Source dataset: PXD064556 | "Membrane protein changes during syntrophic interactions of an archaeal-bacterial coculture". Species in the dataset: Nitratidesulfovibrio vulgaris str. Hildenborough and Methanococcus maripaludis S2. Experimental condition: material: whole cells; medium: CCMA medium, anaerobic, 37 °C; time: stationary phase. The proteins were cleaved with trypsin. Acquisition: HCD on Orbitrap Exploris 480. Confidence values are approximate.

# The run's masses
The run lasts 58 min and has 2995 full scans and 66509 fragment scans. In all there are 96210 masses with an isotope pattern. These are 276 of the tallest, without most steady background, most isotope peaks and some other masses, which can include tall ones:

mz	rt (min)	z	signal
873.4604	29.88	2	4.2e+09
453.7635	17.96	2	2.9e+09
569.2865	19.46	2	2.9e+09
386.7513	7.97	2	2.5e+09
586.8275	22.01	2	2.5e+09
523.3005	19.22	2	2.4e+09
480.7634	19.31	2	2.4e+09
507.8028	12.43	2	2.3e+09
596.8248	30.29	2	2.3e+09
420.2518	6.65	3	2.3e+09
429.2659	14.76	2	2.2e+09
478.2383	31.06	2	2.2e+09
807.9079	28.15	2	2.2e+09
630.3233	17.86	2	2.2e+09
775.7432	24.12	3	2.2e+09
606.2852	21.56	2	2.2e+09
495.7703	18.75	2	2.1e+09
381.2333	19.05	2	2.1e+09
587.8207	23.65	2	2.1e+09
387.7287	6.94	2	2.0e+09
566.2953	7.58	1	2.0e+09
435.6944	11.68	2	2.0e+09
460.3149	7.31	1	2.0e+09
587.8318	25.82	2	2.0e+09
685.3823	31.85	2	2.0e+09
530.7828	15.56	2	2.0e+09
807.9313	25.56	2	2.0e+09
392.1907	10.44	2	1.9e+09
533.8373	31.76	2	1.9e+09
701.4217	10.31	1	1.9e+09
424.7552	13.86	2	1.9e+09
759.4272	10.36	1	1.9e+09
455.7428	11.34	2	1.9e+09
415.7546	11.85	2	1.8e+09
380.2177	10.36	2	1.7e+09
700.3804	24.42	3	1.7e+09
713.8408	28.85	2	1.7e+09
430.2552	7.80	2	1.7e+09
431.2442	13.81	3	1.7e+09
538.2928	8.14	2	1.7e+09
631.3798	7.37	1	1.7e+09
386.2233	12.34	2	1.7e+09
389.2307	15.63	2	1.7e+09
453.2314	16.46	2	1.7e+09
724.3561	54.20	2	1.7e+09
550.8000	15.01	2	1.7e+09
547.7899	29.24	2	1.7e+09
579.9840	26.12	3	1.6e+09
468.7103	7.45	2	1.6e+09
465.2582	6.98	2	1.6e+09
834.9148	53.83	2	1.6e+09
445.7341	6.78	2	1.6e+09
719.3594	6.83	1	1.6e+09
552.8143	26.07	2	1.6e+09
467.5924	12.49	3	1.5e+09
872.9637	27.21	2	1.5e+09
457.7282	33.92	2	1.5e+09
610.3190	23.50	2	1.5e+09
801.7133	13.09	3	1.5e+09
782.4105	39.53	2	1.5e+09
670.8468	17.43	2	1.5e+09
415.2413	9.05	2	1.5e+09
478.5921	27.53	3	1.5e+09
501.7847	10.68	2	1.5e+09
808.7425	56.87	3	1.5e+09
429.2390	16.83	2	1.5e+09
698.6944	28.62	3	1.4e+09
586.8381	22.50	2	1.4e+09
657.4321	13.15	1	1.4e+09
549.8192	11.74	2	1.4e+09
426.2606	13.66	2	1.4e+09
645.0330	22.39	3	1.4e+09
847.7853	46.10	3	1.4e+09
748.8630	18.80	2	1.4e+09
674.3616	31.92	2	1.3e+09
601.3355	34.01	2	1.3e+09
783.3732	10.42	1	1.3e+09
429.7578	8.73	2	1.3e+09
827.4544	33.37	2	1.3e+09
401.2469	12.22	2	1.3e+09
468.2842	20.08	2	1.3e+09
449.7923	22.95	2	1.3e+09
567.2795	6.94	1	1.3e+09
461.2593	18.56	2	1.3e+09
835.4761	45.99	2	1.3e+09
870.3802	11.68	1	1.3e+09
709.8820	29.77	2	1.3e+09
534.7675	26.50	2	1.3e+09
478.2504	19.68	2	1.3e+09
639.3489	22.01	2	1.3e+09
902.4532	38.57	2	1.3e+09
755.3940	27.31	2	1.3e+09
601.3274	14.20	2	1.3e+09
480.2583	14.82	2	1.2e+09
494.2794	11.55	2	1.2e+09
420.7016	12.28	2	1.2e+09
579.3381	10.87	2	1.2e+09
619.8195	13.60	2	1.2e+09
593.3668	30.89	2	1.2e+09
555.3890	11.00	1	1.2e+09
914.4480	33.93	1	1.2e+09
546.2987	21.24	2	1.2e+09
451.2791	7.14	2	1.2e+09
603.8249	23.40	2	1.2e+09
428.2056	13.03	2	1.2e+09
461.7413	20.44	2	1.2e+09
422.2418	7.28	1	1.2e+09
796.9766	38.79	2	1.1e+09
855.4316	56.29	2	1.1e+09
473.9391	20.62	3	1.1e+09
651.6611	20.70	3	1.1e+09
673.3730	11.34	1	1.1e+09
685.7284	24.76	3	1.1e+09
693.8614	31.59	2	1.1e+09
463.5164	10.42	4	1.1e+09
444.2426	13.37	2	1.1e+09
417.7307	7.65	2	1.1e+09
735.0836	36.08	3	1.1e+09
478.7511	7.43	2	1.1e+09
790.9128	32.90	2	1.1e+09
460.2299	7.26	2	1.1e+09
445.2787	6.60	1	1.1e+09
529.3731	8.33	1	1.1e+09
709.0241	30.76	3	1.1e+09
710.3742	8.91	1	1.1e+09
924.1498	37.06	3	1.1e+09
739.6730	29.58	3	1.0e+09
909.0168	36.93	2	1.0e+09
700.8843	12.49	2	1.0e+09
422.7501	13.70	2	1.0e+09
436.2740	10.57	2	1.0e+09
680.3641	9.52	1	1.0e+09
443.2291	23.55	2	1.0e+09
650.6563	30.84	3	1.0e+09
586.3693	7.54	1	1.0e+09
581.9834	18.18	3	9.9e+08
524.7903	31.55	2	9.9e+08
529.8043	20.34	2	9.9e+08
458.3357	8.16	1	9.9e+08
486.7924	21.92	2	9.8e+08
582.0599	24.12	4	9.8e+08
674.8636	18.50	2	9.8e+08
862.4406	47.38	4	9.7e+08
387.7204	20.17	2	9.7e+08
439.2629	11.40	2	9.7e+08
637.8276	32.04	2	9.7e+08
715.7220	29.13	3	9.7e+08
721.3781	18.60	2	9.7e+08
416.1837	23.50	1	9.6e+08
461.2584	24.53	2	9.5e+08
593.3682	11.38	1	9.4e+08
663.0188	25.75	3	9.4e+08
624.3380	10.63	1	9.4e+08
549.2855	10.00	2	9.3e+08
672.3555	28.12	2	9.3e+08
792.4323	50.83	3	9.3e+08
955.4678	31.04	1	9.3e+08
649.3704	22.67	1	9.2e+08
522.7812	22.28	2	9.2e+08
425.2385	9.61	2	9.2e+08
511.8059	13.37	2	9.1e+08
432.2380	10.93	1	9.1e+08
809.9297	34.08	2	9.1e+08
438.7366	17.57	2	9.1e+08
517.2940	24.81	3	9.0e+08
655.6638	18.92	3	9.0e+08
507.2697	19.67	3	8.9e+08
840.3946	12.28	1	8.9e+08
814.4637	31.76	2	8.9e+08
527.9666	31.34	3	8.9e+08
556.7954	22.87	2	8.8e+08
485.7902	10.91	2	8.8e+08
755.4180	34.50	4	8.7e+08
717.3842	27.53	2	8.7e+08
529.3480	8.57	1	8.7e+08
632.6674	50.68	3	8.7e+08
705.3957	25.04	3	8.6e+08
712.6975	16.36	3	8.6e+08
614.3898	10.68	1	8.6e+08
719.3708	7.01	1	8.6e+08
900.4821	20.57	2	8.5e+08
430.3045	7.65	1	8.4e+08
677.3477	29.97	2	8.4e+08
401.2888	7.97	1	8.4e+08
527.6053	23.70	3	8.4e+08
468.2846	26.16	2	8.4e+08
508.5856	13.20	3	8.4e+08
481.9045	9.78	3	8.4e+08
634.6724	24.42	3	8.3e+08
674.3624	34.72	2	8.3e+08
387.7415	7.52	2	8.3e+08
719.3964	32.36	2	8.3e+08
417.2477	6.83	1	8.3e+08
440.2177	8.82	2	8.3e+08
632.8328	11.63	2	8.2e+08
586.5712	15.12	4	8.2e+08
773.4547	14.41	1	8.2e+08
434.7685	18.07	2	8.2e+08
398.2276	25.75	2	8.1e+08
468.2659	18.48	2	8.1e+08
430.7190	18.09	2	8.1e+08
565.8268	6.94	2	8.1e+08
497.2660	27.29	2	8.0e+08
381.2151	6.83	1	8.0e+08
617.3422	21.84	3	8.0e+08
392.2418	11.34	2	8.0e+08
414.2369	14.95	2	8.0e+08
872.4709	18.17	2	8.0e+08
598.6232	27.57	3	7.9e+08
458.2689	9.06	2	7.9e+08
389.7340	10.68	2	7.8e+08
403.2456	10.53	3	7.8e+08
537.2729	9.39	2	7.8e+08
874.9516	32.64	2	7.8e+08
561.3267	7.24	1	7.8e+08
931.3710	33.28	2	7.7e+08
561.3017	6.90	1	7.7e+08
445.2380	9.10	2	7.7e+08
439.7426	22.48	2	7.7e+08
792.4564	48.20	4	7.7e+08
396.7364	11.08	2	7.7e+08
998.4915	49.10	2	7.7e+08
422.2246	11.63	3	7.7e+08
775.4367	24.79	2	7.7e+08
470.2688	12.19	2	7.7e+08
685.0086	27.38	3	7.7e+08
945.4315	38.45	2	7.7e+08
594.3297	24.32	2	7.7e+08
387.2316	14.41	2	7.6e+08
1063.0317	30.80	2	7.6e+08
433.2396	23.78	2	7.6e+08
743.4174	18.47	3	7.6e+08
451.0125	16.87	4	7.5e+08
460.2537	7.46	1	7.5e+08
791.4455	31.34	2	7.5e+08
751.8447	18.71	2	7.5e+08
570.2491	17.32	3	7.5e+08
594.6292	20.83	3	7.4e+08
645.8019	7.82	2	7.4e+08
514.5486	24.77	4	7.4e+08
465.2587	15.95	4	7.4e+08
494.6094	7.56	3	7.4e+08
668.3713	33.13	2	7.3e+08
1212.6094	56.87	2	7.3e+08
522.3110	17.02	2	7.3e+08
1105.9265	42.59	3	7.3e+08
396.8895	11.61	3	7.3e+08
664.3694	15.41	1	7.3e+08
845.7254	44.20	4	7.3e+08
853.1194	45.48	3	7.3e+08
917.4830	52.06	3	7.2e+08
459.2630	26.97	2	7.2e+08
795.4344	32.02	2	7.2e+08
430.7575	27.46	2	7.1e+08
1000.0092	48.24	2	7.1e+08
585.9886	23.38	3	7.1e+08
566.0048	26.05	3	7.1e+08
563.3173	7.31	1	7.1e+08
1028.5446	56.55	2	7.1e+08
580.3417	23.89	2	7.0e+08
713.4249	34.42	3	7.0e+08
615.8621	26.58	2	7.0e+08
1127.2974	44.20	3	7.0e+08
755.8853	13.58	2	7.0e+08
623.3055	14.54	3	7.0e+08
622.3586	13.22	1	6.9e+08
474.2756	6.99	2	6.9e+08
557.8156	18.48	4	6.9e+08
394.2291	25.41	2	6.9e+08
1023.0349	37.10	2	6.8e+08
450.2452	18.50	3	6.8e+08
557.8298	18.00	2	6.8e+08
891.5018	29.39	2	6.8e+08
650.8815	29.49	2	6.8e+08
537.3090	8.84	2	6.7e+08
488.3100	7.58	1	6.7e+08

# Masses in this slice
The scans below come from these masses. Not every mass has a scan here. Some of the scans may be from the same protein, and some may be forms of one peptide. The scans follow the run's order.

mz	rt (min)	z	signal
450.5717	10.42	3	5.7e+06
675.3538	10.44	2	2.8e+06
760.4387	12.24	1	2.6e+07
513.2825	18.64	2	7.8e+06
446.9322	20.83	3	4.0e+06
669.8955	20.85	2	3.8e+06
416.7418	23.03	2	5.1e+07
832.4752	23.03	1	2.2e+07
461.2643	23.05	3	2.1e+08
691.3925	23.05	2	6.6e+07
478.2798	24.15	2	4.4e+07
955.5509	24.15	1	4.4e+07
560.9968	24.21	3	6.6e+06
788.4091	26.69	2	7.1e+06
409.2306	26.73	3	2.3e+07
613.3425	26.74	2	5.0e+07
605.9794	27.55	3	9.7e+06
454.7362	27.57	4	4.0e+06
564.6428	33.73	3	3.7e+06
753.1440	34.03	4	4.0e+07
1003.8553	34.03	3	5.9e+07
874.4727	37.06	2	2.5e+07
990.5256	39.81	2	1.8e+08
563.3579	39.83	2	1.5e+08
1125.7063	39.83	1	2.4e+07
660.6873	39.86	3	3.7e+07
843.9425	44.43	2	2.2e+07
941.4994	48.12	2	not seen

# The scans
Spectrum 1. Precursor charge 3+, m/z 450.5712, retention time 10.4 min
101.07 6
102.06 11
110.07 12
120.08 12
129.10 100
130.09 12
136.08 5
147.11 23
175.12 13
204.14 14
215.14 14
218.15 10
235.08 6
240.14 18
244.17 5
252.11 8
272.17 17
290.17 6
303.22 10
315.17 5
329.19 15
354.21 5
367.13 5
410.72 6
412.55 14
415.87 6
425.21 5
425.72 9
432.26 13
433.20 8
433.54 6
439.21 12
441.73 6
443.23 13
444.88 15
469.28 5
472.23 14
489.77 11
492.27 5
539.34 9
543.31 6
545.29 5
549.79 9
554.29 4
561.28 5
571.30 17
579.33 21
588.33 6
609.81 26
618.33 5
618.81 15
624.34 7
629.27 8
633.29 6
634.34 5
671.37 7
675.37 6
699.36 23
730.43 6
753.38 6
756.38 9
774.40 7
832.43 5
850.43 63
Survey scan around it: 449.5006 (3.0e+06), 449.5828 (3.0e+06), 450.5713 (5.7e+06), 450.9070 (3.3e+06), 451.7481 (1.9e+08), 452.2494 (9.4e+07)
Best candidate: IEEKPEGSYVAK (99%)
From: Phosphoribosyl-ATP pyrophosphatase (hisE, P62348, Methanococcus maripaludis)
Peak labels:
mz,ion
129.10,y1-18
850.43,y8
609.81,y11-18^2
147.11,y1
618.81,y11^2
215.14,a2
130.09,y1-17
489.77,y9^2
102.06,E immonium
218.15,y2
425.72,y8^2
624.34,y6
753.38,y7
545.29,y10-18^2
136.08,Y immonium
554.29,y10^2

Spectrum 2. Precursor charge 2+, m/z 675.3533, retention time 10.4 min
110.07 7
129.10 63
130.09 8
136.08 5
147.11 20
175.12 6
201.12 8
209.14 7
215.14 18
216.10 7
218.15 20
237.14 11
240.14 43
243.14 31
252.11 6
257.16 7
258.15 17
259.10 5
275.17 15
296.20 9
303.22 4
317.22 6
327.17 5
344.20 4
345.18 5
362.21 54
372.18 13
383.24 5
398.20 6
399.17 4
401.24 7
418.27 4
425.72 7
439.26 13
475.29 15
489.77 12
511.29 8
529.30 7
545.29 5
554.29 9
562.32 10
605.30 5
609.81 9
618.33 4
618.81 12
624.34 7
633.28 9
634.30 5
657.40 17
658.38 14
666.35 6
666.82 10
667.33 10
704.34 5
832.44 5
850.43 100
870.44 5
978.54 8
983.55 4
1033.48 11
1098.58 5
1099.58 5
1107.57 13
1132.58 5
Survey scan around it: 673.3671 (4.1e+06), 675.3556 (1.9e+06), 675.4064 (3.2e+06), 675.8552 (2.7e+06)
Same neutral mass as scan 1, at another charge and at about the same time. The peaks in common include scan 1's y1, y2, y6, y8, y8^2, y9^2, y10^2 and y11^2.
Best candidate: IEEKPEGSYVAK (99%)
From: Phosphoribosyl-ATP pyrophosphatase (hisE, P62348, Methanococcus maripaludis)
Peak labels:
mz,ion
850.43,y8
129.10,y1-18
240.14,internal EK-18
243.14,b2
218.15,y2
147.11,y1
215.14,a2
258.15,internal EK
1107.57,y10
372.18,b3
489.77,y9^2
618.81,y11^2
1033.48,b9
554.29,y10^2
609.81,y11-18^2
130.09,y1-17
978.54,y9
201.12,y2-17
425.72,y8^2
624.34,y6
666.35,precursor-18^2
317.22,y3
136.08,Y immonium
870.44,b8
545.29,y10-18^2

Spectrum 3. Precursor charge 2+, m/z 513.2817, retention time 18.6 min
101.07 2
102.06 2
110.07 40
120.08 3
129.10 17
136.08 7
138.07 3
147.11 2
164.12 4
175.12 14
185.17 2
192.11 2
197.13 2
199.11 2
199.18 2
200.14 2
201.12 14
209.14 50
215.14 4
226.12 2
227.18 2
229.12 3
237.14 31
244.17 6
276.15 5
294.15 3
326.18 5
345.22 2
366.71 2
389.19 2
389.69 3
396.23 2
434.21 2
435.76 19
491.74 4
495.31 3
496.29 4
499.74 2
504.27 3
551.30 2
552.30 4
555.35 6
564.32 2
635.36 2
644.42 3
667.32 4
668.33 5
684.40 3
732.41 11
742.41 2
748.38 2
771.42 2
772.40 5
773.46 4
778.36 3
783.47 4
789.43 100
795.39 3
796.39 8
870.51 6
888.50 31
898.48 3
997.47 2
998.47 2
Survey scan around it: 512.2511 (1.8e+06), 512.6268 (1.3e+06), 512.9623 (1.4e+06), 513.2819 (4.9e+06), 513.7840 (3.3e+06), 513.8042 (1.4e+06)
Best candidate: HVGPAIFER (99%)
From: DedA family protein (DVU_2682, Q728C2, Nitratidesulfovibrio vulgaris)
Peak labels:
mz,ion
789.43,y7
209.14,a2
110.07,H immonium
237.14,b2
888.50,y8
175.12,y1
732.41,y6
276.15,b3-18
772.40,y7-17
120.08,F immonium
504.27,precursor-18^2
294.15,b3
226.12,internal GPA
434.21,y3-17
366.71,y6^2
102.06,E immonium
771.42,y7-18
564.32,y4

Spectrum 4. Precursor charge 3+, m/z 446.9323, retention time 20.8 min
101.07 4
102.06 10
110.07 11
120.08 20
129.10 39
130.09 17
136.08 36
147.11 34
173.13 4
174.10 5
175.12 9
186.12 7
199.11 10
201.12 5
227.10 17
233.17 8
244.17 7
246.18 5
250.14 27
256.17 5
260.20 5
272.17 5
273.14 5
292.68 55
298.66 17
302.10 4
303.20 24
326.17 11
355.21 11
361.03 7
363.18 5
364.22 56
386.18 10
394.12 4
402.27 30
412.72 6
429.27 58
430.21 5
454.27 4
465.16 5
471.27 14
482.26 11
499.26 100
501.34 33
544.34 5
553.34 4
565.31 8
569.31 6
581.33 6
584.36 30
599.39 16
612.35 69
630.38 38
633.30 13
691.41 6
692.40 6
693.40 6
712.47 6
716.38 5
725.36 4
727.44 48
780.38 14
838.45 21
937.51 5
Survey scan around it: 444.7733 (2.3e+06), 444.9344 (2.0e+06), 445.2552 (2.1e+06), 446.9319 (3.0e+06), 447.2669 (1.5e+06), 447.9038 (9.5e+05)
Best candidate: LNRDIPEVVGVK (99%)
From: 4-hydroxy-tetrahydrodipicolinate synthase (dapA, Q72AX2, Nitratidesulfovibrio vulgaris)
Peak labels:
mz,ion
499.26,b4
612.35,b5
364.22,y7^2
727.44,y7
129.10,y1-18
630.38,y6
147.11,y1
501.34,y5
402.27,y4
584.36,a5
250.14,b4^2
303.20,y3
838.45,b7
130.09,y1-17
227.10,internal PE
471.27,a4
355.21,y7-18^2
326.17,internal DIP
102.06,E immonium
386.18,internal NRD
199.11,internal PE-28
581.33,internal PEVVGV
256.17,internal VVG
246.18,y2
937.51,b8
Likely co-fragmented peptide: YDDAYLGIGKPK, 3+, precursor 447.24. Ions: y2 244.17, b3 394.12, b4 465.16, y6 599.39, y7 712.47

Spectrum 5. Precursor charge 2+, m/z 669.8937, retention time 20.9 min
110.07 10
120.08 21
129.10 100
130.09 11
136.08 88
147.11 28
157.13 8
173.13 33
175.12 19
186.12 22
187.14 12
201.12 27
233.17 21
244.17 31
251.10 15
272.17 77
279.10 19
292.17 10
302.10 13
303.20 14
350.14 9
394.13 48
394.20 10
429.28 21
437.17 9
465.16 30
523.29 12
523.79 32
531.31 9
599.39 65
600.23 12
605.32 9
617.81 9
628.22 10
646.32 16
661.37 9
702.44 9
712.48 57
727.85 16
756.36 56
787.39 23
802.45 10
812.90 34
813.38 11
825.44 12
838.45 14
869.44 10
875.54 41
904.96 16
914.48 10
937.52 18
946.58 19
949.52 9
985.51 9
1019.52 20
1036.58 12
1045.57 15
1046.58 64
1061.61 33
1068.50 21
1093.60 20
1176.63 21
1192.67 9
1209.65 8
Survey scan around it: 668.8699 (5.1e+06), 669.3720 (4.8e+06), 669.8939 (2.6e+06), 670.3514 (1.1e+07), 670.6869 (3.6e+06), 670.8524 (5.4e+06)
The same neutral mass as scan 4, in a different charge state and at about the same time. The peaks in common include that scan's b7, b8, y1 and y3.
Best candidate: LNRDIPEVVGVK (90%)
From: 4-hydroxy-tetrahydrodipicolinate synthase (dapA, Q72AX2, Nitratidesulfovibrio vulgaris)
Peak labels:
mz,ion
129.10,y1-18
147.11,y1
1093.60,b10
937.52,b8
303.20,y3
838.45,b7
1036.58,b9
130.09,y1-17
1192.67,b11

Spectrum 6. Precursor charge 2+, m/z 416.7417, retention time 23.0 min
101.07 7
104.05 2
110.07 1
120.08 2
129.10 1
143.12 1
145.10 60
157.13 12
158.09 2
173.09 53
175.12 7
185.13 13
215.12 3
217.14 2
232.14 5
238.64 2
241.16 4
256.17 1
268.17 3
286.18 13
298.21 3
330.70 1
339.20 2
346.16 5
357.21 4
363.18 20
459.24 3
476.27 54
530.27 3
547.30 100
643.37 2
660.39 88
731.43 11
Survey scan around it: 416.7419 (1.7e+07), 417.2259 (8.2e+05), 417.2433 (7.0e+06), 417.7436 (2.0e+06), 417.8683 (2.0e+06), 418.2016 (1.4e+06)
Best candidate: TALALMGR (99%)
From: 4-hydroxy-tetrahydrodipicolinate synthase (dapA, Q72AX2, Nitratidesulfovibrio vulgaris)
Peak labels:
mz,ion
547.30,y5
660.39,y6
145.10,a2
476.27,y4
173.09,b2
363.18,y3
286.18,b3
185.13,internal AL
157.13,internal AL-28
731.43,y7
175.12,y1
346.16,y3-17
232.14,y2
357.21,b4
215.12,y2-17
459.24,y4-17
268.17,b3-18
298.21,internal LAL
238.64,y4^2
158.09,y1-17
643.37,y6-17
104.05,M immonium
339.20,b4-18
330.70,y6^2
256.17,internal ALA

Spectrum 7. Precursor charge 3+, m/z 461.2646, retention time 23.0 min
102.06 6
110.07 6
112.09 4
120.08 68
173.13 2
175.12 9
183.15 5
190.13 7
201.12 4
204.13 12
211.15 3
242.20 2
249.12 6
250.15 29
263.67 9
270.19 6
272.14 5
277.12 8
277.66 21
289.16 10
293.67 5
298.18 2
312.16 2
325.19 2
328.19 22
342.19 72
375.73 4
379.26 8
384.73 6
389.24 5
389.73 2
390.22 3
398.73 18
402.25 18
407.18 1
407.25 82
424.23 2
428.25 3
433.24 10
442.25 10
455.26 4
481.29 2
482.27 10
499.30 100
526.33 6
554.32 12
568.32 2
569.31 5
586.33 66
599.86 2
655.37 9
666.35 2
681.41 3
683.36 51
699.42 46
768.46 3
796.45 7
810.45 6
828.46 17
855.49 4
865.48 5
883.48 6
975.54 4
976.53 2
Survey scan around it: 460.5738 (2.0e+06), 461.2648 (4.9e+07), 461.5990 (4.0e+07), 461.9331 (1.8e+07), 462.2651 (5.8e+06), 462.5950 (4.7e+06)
Best candidate: RLHFELSPINR (99%)
From: 4-hydroxy-tetrahydrodipicolinate synthase (dapA, Q72AX2, Nitratidesulfovibrio vulgaris)
Peak labels:
mz,ion
499.30,y4
407.25,b3
342.19,b5^2
120.08,F immonium
586.33,y5
683.36,b5
699.42,y6
250.15,y4^2
277.66,b4^2
398.73,b6^2
402.25,y3
828.46,y7
554.32,b4
204.13,b3^2
433.24,b7-18^2
442.25,b7^2
482.27,y4-17
289.16,y2
175.12,y1
655.37,a5
379.26,a3
277.12,internal FE
796.45,b6
883.48,b7
526.33,a4
110.07,H immonium
249.12,internal FE-28
810.45,y7-18
102.06,E immonium
270.19,b2
272.14,y2-17
569.31,y5-17
183.15,internal PI-28
389.24,b3-18
293.67,y5^2
865.48,b7-18
975.54,y8
201.12,internal LS
112.09,R-17 immonium
455.26,precursor-18^3
855.49,a7
390.22,b3-17
681.41,y6-18
768.46,a6
211.15,internal PI
242.20,a2
389.73,b6-18^2
481.29,y4-18
325.19,internal PIN
568.32,y5-18
173.13,internal LS-28
298.18,internal LSP

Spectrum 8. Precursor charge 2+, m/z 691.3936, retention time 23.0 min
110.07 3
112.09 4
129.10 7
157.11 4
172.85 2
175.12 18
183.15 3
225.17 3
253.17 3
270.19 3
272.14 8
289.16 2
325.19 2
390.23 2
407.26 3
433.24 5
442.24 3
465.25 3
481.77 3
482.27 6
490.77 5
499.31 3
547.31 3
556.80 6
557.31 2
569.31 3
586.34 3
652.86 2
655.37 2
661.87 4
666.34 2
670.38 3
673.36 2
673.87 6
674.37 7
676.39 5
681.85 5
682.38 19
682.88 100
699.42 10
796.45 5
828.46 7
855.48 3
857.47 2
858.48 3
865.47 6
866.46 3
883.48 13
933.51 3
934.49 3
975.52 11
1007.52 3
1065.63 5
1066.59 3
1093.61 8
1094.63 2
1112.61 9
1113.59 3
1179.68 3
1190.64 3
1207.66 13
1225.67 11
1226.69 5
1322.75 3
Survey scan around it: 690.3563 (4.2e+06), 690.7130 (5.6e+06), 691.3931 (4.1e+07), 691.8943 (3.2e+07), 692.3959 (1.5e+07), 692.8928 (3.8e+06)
Same neutral mass as scan 7, in a different charge state and at about the same time. Shared peaks include that scan's b7, b7^2, y1, y2, y4, y6, y7 and y8.
Best candidate: RLHFELSPINR (99%)
From: 4-hydroxy-tetrahydrodipicolinate synthase (dapA, Q72AX2, Nitratidesulfovibrio vulgaris)
Peak labels:
mz,ion
682.88,precursor-17^2
682.38,precursor-18^2
175.12,y1
1207.66,b10
883.48,b7
1225.67,y10
975.52,y8
699.42,y6
1112.61,y9
1093.61,b9
272.14,y2-17
828.46,y7
482.27,y4-17
865.47,b7-18
556.80,y9^2
796.45,b6
433.24,b7-18^2
1065.63,a9
490.77,b8^2
157.11,y1-18
112.09,R-17 immonium
442.24,b7^2
110.07,H immonium
547.31,b9^2
407.26,b3
499.31,y4
253.17,b2-17
866.46,b7-17
569.31,y5-17
481.77,b8-18^2
270.19,b2
1190.64,b10-17
325.19,internal PIN
289.16,y2
390.23,b3-17
666.34,b5-17

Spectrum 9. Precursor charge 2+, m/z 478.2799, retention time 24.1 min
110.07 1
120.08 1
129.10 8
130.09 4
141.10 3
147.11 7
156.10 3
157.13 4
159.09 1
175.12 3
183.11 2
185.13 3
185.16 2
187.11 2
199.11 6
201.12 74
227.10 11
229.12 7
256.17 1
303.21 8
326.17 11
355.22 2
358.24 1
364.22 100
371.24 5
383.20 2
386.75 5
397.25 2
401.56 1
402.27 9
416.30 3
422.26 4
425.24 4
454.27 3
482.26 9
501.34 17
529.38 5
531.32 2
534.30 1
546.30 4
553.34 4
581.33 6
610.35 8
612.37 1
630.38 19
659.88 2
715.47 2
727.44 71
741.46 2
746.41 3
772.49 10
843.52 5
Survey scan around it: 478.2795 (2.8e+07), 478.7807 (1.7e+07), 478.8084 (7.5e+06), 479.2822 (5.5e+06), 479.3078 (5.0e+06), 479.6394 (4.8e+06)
Relative to scan 4, this peptide measures about 383.23 Da lighter. Recurring here: scan 4's y1, y3, y4, y5, y6, y7 and y7^2. Shifted by that mass: that scan's b5 to 229.12 (b2 here).
Best candidate: DIPEVVGVK (99%)
From: 4-hydroxy-tetrahydrodipicolinate synthase (dapA, Q72AX2, Nitratidesulfovibrio vulgaris)
Peak labels:
mz,ion
364.22,y7^2
201.12,a2
727.44,y7
630.38,y6
501.34,y5
326.17,b3
227.10,internal PE
482.26,internal PEVVG
402.27,y4
303.21,y3
129.10,y1-18
147.11,y1
229.12,b2
199.11,internal PE-28
581.33,internal PEVVGV
425.24,internal PEVV
130.09,y1-17
355.22,y7-18^2
256.17,internal VVG
612.37,y6-18
Likely co-fragmented peptide: LAGWILKR, 2+, precursor 478.81. Ions: y1 175.12, b2 185.13, y4 529.38, y5 715.47, y6 772.49, y7 843.52

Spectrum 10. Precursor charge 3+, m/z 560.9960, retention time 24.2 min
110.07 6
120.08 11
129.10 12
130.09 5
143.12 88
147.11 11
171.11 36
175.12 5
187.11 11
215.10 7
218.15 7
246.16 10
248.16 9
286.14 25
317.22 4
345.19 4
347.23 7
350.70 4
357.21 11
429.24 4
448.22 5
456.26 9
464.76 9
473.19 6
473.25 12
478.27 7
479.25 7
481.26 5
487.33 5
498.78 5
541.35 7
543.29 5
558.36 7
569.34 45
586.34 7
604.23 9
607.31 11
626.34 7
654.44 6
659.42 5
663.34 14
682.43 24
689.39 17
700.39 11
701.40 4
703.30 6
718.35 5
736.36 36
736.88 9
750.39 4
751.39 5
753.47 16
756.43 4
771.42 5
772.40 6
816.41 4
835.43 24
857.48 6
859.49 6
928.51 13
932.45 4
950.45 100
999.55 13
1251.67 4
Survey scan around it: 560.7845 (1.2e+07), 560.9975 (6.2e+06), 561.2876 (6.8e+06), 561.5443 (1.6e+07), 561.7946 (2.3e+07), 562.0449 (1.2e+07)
Best candidate: unidentified

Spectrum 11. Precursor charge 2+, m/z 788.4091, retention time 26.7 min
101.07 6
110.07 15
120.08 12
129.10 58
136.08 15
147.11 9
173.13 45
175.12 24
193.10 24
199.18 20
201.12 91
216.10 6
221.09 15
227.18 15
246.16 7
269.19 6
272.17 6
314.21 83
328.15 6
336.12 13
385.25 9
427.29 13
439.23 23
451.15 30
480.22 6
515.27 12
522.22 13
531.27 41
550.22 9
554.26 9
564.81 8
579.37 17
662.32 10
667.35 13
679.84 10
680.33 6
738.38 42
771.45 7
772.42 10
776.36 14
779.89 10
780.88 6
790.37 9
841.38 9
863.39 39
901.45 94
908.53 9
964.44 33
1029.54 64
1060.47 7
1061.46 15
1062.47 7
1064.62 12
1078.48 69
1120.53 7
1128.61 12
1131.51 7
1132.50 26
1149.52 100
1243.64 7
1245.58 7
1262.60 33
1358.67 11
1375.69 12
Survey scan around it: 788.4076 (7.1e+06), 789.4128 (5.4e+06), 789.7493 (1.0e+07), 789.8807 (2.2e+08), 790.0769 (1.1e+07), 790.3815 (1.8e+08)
Best candidate: SLILEESQEEK(ac)TK (40%); alternatively something unlisted (60%)
From: Antirestriction protein ArdC/predicted RNA methylase (HNP92_000294, A0A7J9S3F9, Methanococcus maripaludis), if the peptide is right
Peak labels:
mz,ion
1149.52,y9
201.12,b2
314.21,b3
129.10,y1-18
173.13,a2
1262.60,y10
1132.50,y9-17
427.29,b4
1375.69,y11
1358.67,y11-17
679.84,y11-17^2
779.89,precursor-17^2
772.42,b7
147.11,y1
1245.58,y10-17
1131.51,y9-18
101.07,Q immonium

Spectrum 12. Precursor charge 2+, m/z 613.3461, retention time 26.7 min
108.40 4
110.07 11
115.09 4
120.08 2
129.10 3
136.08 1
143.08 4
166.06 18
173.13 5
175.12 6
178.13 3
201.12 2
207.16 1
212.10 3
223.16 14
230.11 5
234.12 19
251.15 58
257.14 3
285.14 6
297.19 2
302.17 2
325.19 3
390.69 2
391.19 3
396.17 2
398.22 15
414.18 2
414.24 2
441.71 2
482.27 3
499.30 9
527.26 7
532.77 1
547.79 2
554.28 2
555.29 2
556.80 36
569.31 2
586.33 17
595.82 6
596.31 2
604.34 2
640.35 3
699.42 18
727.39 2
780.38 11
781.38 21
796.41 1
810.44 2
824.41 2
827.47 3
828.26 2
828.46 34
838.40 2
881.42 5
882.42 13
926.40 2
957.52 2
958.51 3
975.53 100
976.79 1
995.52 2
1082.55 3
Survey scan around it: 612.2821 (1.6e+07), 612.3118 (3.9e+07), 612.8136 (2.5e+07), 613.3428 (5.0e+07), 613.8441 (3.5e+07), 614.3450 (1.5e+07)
Relative to scan 7, this peptide measures about 156.09 Da lighter. The peaks in common include scan 7's y1, y4, y5, y6, y7 and y8. Shifted by that mass: scan 7's b3 to 251.15 (b2 here), b4 to 398.22 (b3 here), b5 to 527.26 (b4 here), b6 to 640.35 (b5 here), b7 to 727.39 (b6 here).
Best candidate: LHFELSPINR (90%)
From: 4-hydroxy-tetrahydrodipicolinate synthase (dapA, Q72AX2, Nitratidesulfovibrio vulgaris)
Peak labels:
mz,ion
975.53,y8
251.15,b2
556.80,y9^2
828.46,y7
699.42,y6
586.33,y5
398.22,b3
223.16,a2
110.07,H immonium
499.30,y4
527.26,b4
175.12,y1
285.14,internal HF
173.13,internal LS-28
482.27,y4-17
257.14,internal HF-28
958.51,y8-17
325.19,internal PIN
640.35,b5
547.79,y9-18^2
201.12,internal LS
727.39,b6
414.18,internal HFE
120.08,F immonium
810.44,y7-18
957.52,y8-18
396.17,internal HFE-18
604.34,precursor-18^2
569.31,y5-17

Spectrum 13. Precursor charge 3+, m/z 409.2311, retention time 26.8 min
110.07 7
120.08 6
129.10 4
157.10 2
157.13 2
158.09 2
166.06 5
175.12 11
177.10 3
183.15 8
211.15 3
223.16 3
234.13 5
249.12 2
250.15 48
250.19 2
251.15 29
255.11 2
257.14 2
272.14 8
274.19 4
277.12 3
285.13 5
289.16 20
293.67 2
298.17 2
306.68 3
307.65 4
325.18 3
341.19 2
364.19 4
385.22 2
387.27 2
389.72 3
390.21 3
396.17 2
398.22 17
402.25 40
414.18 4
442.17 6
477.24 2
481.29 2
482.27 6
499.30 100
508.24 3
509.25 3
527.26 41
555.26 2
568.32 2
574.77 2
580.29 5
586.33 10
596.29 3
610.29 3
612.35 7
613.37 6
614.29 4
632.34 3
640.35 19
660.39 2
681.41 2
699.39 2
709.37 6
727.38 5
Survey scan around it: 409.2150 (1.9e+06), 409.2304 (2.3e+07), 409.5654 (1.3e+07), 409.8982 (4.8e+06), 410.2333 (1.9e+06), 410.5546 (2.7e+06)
The same neutral mass as scan 12, at another charge and at about the same time. Shared peaks include that scan's b2, b3, b4, b5, b6, y1, y4 and y5.
Best candidate: LHFELSPINR (99%)
From: 4-hydroxy-tetrahydrodipicolinate synthase (dapA, Q72AX2, Nitratidesulfovibrio vulgaris)
Peak labels:
mz,ion
499.30,y4
250.15,y4^2
527.26,b4
402.25,y3
251.15,b2
289.16,y2
640.35,b5
398.22,b3
175.12,y1
586.33,y5
183.15,internal PI-28
272.14,y2-17
110.07,H immonium
612.35,a5
482.27,y4-17
120.08,F immonium
709.37,b6-18
727.38,b6
285.13,internal HF
364.19,b6^2
414.18,internal HFE
223.16,a2
211.15,internal PI
509.25,b4-18
277.12,internal FE
396.17,internal HFE-18
385.22,y3-17
249.12,internal FE-28
293.67,y5^2
568.32,y5-18
481.29,y4-18
681.41,y6-18
158.09,y1-17
257.14,internal HF-28
477.24,internal FELS

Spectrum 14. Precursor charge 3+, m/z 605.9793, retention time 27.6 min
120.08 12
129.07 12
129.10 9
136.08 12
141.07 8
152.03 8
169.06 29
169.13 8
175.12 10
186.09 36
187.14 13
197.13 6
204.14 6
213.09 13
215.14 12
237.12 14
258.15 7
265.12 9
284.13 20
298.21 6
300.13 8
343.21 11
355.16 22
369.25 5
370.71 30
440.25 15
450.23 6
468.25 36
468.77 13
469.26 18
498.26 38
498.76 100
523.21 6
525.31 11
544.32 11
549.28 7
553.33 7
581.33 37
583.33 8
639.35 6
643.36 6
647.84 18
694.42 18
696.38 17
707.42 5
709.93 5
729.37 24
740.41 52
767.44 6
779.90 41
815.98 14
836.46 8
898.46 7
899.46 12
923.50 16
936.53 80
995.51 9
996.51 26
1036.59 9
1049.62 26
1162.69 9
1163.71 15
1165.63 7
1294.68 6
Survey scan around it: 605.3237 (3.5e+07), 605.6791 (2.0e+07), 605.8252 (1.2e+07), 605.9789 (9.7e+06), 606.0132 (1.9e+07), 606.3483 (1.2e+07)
Best candidate: SGITYEELSEEFKKR (99%)
From: Phosphoribosyl-ATP pyrophosphatase (hisE, P62348, Methanococcus maripaludis)
Peak labels:
mz,ion
779.90,y12^2
729.37,y11^2
647.84,y10^2
923.50,y7
120.08,F immonium
136.08,Y immonium
175.12,y1
1036.59,y8
836.46,y6
583.33,y9^2
1165.63,y9
258.15,b3
1294.68,y10
707.42,y5
Likely co-fragmented peptide: GQPDAALILPVPGKDAPR, 3+, precursor 605.68. Ions: b2 186.09, y3 343.21, y6 643.36, y7 740.41, y9 936.53, y10 1049.62

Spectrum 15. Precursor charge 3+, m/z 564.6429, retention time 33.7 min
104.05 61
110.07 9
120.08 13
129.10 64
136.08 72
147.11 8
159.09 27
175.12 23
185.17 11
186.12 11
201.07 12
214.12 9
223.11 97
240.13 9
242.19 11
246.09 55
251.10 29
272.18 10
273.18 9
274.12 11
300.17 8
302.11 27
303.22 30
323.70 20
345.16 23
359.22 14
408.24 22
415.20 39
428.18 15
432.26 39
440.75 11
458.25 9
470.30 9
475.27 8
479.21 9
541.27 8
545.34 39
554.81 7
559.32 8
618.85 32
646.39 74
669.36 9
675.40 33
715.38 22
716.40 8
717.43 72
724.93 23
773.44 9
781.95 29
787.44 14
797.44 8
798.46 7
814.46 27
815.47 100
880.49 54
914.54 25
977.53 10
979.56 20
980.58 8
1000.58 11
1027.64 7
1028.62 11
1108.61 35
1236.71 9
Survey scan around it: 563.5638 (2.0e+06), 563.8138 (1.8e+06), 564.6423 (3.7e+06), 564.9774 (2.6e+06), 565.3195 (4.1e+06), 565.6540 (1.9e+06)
Best candidate: unknown

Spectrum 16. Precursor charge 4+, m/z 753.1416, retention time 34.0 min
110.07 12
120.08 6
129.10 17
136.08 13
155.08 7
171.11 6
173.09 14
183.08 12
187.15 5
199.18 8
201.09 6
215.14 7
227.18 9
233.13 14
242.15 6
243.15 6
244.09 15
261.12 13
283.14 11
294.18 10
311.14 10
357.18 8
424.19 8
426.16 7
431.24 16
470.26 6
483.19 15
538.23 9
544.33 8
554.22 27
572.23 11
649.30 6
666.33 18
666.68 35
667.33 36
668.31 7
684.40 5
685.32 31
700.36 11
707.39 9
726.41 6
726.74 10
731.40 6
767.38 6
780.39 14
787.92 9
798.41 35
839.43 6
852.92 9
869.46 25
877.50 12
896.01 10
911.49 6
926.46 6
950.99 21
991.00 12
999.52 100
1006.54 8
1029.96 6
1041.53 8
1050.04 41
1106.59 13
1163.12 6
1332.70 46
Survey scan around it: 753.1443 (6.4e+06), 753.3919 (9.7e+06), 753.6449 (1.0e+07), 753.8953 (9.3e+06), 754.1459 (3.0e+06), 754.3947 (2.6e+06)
Best candidate: EAGADGALLITPYYNKPTQEGLYLHFK (99%)
From: 4-hydroxy-tetrahydrodipicolinate synthase (dapA, Q72AX2, Nitratidesulfovibrio vulgaris)
Peak labels:
mz,ion
999.52,y16^2
1332.70,y11
1050.04,y17^2
666.68,y16^3
798.41,b9
685.32,b8
554.22,b7-18
869.46,y14^2
950.99,y15^2
666.33,internal PYYNK
129.10,y1-18
431.24,y3
483.19,b6-18
244.09,internal GAD
780.39,b9-18
233.13,internal PY-28
173.09,a2
136.08,Y immonium
1106.59,y18^2
261.12,internal PY
183.08,b2-18
991.00,y16-17^2
877.50,y7
110.07,H immonium
700.36,y17^3
572.23,b7
294.18,y2
311.14,b4-18
707.39,y5
227.18,internal LL
538.23,internal PYYN
787.92,y13^2
424.19,internal PYY
199.18,internal LL-28
357.18,internal DGAL
1006.54,y8
1041.53,y17-17^2
544.33,y4
426.16,b5-18
215.14,internal IT
1163.12,y19^2
201.09,b2
243.15,internal NK
120.08,F immonium
911.49,b10
839.43,b16^2
171.11,internal GL
242.15,internal GAL
187.15,internal IT-28

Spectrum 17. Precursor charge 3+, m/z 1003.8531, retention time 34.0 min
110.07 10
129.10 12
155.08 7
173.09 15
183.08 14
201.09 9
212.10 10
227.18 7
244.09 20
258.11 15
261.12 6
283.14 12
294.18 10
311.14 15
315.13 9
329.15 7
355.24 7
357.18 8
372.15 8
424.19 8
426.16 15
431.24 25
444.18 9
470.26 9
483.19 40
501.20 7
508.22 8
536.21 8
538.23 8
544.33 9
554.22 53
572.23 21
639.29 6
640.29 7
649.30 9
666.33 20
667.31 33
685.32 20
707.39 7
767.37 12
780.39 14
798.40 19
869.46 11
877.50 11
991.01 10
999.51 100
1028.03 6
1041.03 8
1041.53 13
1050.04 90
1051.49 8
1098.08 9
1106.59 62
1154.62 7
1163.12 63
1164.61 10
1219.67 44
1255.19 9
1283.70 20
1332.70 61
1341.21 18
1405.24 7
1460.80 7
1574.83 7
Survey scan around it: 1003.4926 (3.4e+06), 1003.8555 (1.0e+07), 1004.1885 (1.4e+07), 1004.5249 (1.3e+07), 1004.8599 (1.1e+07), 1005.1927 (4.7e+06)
Same neutral mass as scan 16, in a different charge state and at about the same time. The peaks in common include that scan's y5, y7, y11, y14^2, y16^2, y17^2, y18^2 and y19^2.
Best candidate: EAGADGALLITPYYNKPTQEGLYLHFK (99%)
From: 4-hydroxy-tetrahydrodipicolinate synthase (dapA, Q72AX2, Nitratidesulfovibrio vulgaris)
Peak labels:
mz,ion
999.51,y16^2
1050.04,y17^2
1163.12,y19^2
1106.59,y18^2
1332.70,y11
554.22,b7-18
1219.67,y20^2
483.19,b6-18
667.31,b8-18
431.24,y3
572.23,b7
244.09,internal GAD
666.33,internal PYYNK
1283.70,y22^2
685.32,b8
798.40,b9
1341.21,y23^2
258.11,b3
311.14,b4-18
426.16,b5-18
173.09,a2
183.08,b2-18
780.39,b9-18
1041.53,y17-17^2
129.10,y1-18
877.50,y7
869.46,y14^2
110.07,H immonium
294.18,y2
991.01,y16-17^2
544.33,y4
315.13,internal QEG
1098.08,y18-17^2
1255.19,y21^2
201.09,b2
444.18,b5
424.19,internal PYY
538.23,internal PYYN
1041.03,y17-18^2
357.18,internal DGAL
707.39,y5
355.24,internal GALL
1405.24,y25^2
227.18,internal LL
1154.62,y19-17^2
1574.83,y13
501.20,b6
329.15,b4
1460.80,y12
261.12,internal PY

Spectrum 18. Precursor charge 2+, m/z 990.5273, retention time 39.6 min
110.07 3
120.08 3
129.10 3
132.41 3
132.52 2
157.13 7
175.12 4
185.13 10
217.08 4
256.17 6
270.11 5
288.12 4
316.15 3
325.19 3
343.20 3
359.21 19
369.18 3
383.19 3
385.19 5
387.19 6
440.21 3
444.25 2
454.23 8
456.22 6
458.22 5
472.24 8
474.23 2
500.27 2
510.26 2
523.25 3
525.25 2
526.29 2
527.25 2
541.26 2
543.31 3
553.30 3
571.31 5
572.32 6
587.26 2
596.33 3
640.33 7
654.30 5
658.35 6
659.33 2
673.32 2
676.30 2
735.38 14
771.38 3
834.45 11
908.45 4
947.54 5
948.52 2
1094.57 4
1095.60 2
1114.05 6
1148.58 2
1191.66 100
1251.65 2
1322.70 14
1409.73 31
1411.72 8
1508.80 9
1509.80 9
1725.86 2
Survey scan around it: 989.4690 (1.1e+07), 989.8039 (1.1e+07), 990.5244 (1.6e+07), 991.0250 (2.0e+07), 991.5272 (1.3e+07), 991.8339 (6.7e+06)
Best candidate: AIASEVSMPFIVYNVPSR (99%)
From: 4-hydroxy-tetrahydrodipicolinate synthase (dapA, Q72AX2, Nitratidesulfovibrio vulgaris)
Peak labels:
mz,ion
1191.66,y10
1409.73,y12
359.21,y3
735.38,y6
1322.70,y11
834.45,y7
185.13,b2
1509.80,y13 iso1
1508.80,y13
454.23,b5-18
472.24,b5
157.13,a2
640.33,b7-18
387.19,internal ASEV
572.32,y5
256.17,b3
658.35,b7
270.11,internal ASE-18
947.54,y8
571.31,b6
288.12,internal ASE
175.12,y1
217.08,internal SE
316.15,internal SEV
553.30,b6-18
343.20,b4
771.38,b8-18
120.08,F immonium
325.19,b4-18
596.33,y10^2
543.31,a6
444.25,a5

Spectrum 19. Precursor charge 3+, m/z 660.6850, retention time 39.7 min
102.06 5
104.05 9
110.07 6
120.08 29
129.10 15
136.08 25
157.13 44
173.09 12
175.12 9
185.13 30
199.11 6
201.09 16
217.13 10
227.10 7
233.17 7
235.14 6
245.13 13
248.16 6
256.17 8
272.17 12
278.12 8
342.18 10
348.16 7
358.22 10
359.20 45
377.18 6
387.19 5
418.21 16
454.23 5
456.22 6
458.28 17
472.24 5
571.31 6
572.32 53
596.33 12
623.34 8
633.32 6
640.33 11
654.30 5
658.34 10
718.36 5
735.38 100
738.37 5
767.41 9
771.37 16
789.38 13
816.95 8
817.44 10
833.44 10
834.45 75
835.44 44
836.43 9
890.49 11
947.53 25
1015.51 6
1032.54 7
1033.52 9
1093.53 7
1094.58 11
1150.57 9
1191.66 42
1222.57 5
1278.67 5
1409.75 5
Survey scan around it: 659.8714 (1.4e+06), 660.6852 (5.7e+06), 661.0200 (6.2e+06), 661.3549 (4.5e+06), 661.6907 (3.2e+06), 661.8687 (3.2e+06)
Same neutral mass as scan 18, at another charge and at about the same time. Shared peaks include that scan's y1, y3, y5, y6, y7, y8, y10 and y10^2.
Best candidate: AIASEVSMPFIVYNVPSR (99%)
From: 4-hydroxy-tetrahydrodipicolinate synthase (dapA, Q72AX2, Nitratidesulfovibrio vulgaris)
Peak labels:
mz,ion
735.38,y6
834.45,y7
572.32,y5
359.20,y3
157.13,a2
1191.66,y10
185.13,b2
120.08,F immonium
136.08,Y immonium
947.53,y8
771.37,b8-18
789.38,b8
245.13,internal PF
596.33,y10^2
640.33,b7-18
658.34,b7
358.22,internal PFI
342.18,y3-17
217.13,internal PF-28
1033.52,b10
104.05,M immonium
175.12,y1
278.12,internal YN
256.17,b3
377.18,internal VYN
571.31,b6
718.36,y6-17
454.23,b5-18
472.24,b5
102.06,E immonium
387.19,internal ASEV
Likely co-fragmented peptide: AEFVAALKDSLPDVFETK, 3+, precursor 660.69. Ions: b2 201.09, y2 248.16, b3 348.16, y5 623.34, y6 738.37, b10 1032.54, y10 1150.57, y11 1278.67

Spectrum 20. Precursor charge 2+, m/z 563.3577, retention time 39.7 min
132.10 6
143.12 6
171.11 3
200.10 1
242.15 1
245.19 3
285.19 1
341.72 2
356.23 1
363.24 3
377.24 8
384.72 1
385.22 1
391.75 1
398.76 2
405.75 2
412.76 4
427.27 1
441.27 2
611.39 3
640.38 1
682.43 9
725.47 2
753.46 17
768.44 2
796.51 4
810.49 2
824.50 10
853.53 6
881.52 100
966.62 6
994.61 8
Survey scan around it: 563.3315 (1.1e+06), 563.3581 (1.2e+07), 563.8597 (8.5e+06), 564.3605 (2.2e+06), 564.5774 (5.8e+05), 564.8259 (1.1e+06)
Best candidate: LRDILAAAGIL (99%)
From: 4-hydroxy-tetrahydrodipicolinate synthase (dapA, Q72AX2, Nitratidesulfovibrio vulgaris)
Peak labels:
mz,ion
881.52,b9
753.46,b7
824.50,b8
682.43,b6
994.61,b10
377.24,b7^2
853.53,a9
143.12,internal GI-28
966.62,a10
132.10,y1
412.76,b8^2
796.51,a8
171.11,internal GI
245.19,y2
611.39,b5
725.47,a7
341.72,b6^2
441.27,b9^2
242.15,internal AGI
200.10,internal AAG
385.22,b3

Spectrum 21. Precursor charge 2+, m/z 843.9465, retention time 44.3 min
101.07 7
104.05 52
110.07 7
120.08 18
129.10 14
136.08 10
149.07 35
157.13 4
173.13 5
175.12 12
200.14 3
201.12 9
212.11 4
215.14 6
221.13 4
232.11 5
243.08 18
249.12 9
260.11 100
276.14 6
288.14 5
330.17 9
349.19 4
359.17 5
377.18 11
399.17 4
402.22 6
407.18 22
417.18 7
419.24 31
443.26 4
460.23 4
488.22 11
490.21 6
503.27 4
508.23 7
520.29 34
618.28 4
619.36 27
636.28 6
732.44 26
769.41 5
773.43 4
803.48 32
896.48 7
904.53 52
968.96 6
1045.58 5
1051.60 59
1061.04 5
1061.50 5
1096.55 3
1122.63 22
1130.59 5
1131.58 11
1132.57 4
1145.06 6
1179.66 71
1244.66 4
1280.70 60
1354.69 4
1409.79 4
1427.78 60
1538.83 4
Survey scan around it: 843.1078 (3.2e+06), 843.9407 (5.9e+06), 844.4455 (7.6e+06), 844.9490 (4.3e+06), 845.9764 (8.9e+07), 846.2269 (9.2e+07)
Best candidate: MQFTGAFTAIVTPFR (99%)
From: 4-hydroxy-tetrahydrodipicolinate synthase (dapA, Q72AX2, Nitratidesulfovibrio vulgaris)
Peak labels:
mz,ion
260.11,b2
1179.66,y11
1280.70,y12
1427.78,y13
1051.60,y9
904.53,y8
104.05,M immonium
520.29,y4
803.48,y7
419.24,y3
619.36,y5
732.44,y6
407.18,b3
1122.63,y10
243.08,b2-17
120.08,F immonium
175.12,y1
377.18,internal QFT
201.12,internal VT
249.12,internal FT
101.07,Q immonium
508.23,b4
276.14,internal QF
402.22,y3-17
490.21,b4-18
769.41,y14-18^2
232.11,a2
173.13,internal VT-28
359.17,internal QFT-18
503.27,y4-17
221.13,internal FT-28

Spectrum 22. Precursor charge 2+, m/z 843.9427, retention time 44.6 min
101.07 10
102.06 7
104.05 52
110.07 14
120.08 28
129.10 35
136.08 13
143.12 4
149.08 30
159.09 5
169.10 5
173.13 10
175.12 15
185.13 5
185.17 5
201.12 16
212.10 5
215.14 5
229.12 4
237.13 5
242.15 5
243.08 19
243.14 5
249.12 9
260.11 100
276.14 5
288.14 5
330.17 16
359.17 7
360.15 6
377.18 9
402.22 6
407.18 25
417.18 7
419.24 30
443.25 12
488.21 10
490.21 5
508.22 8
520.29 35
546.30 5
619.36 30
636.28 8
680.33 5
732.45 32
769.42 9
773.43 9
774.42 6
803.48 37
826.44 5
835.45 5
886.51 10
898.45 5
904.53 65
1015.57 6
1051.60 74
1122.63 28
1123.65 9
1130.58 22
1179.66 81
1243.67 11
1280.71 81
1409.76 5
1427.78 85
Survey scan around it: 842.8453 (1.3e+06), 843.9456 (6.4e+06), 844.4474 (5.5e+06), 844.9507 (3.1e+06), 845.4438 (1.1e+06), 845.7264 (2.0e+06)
The same precursor as scan 21 and at about the same time. Recurring here: that scan's y6, y7, y8, y9, y10, y11, y12 and y13.
Best candidate: MQFTGAFTAIVTPFR (99%)
From: 4-hydroxy-tetrahydrodipicolinate synthase (dapA, Q72AX2, Nitratidesulfovibrio vulgaris)
Peak labels:
mz,ion
260.11,b2
1427.78,y13
1179.66,y11
1280.71,y12
1051.60,y9
904.53,y8
104.05,M immonium
803.48,y7
520.29,y4
732.45,y6
419.24,y3
619.36,y5
1122.63,y10
120.08,F immonium
407.18,b3
243.08,b2-17
201.12,internal VT
175.12,y1
886.51,y8-18
101.07,Q immonium
173.13,internal VT-28
377.18,internal QFT
769.42,y14-18^2
249.12,internal FT
636.28,b6
359.17,internal QFT-18
402.22,y3-17
490.21,b4-18
185.13,internal AI
276.14,internal QF
1409.76,y13-18

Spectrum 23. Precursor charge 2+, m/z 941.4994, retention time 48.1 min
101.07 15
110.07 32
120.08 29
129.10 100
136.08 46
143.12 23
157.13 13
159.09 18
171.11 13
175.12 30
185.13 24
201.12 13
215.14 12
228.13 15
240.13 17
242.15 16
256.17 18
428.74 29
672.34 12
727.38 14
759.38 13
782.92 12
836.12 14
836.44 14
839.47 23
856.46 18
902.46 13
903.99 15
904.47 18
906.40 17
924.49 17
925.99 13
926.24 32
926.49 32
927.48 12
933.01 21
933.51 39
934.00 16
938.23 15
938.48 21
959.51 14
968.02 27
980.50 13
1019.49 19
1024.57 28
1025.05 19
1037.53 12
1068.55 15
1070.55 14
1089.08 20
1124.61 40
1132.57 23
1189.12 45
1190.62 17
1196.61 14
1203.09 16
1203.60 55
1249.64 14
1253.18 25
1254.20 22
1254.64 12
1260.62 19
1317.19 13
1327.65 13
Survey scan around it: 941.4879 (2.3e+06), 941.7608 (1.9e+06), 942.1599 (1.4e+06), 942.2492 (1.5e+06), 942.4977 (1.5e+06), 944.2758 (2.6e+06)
Best candidate: unidentified

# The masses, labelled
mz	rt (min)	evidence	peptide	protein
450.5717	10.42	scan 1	IEEKPEGSYVAK	hisE
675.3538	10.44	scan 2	IEEKPEGSYVAK	hisE
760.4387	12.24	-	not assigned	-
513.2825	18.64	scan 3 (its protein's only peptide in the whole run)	HVGPAIFER	DedA family protein (Q728C2) (rests on one peptide)
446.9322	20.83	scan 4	LNRDIPEVVGVK	dapA
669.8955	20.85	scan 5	LNRDIPEVVGVK	dapA
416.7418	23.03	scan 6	TALALMGR	dapA
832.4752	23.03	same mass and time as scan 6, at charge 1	TALALMGR	dapA
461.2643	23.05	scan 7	RLHFELSPINR	dapA
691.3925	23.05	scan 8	RLHFELSPINR	dapA
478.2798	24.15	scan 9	DIPEVVGVK	dapA
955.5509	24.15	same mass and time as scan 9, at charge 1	DIPEVVGVK	dapA
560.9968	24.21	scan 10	not assigned	-
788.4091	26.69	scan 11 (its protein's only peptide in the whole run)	SLILEESQEEK(ac)TK (only a guess)	Antirestriction protein ArdC/predicted RNA methylase (A0A7J9S3F9), if the peptide is right (rests on one peptide)
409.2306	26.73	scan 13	LHFELSPINR	dapA
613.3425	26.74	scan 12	LHFELSPINR	dapA
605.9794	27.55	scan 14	SGITYEELSEEFKKR	hisE
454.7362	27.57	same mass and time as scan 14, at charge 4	SGITYEELSEEFKKR	hisE
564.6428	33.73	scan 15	not assigned	-
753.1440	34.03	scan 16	EAGADGALLITPYYNKPTQEGLYLHFK	dapA
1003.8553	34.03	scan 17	EAGADGALLITPYYNKPTQEGLYLHFK	dapA
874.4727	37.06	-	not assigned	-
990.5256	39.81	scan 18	AIASEVSMPFIVYNVPSR	dapA
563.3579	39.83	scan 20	LRDILAAAGIL	dapA
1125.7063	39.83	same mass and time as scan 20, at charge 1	LRDILAAAGIL	dapA
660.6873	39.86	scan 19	AIASEVSMPFIVYNVPSR	dapA
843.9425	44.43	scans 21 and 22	MQFTGAFTAIVTPFR	dapA
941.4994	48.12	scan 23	not assigned	-

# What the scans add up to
- Scans 1, 2 and 14: 2 peptides of Phosphoribosyl-ATP pyrophosphatase (hisE, P62348, Methanococcus maripaludis). These scans cover residues 15-26 and 80-94 of its 96 residues.
- Scans 4, 5, 6, 7, 8, 9, 12, 13, 16, 17, 18, 19, 20, 21 and 22: 9 peptides of 4-hydroxy-tetrahydrodipicolinate synthase (dapA, Q72AX2, Nitratidesulfovibrio vulgaris). These scans cover residues 1-15, 94-138, 151-162, 232-242, 255-262 and 282-292 of its 292 residues.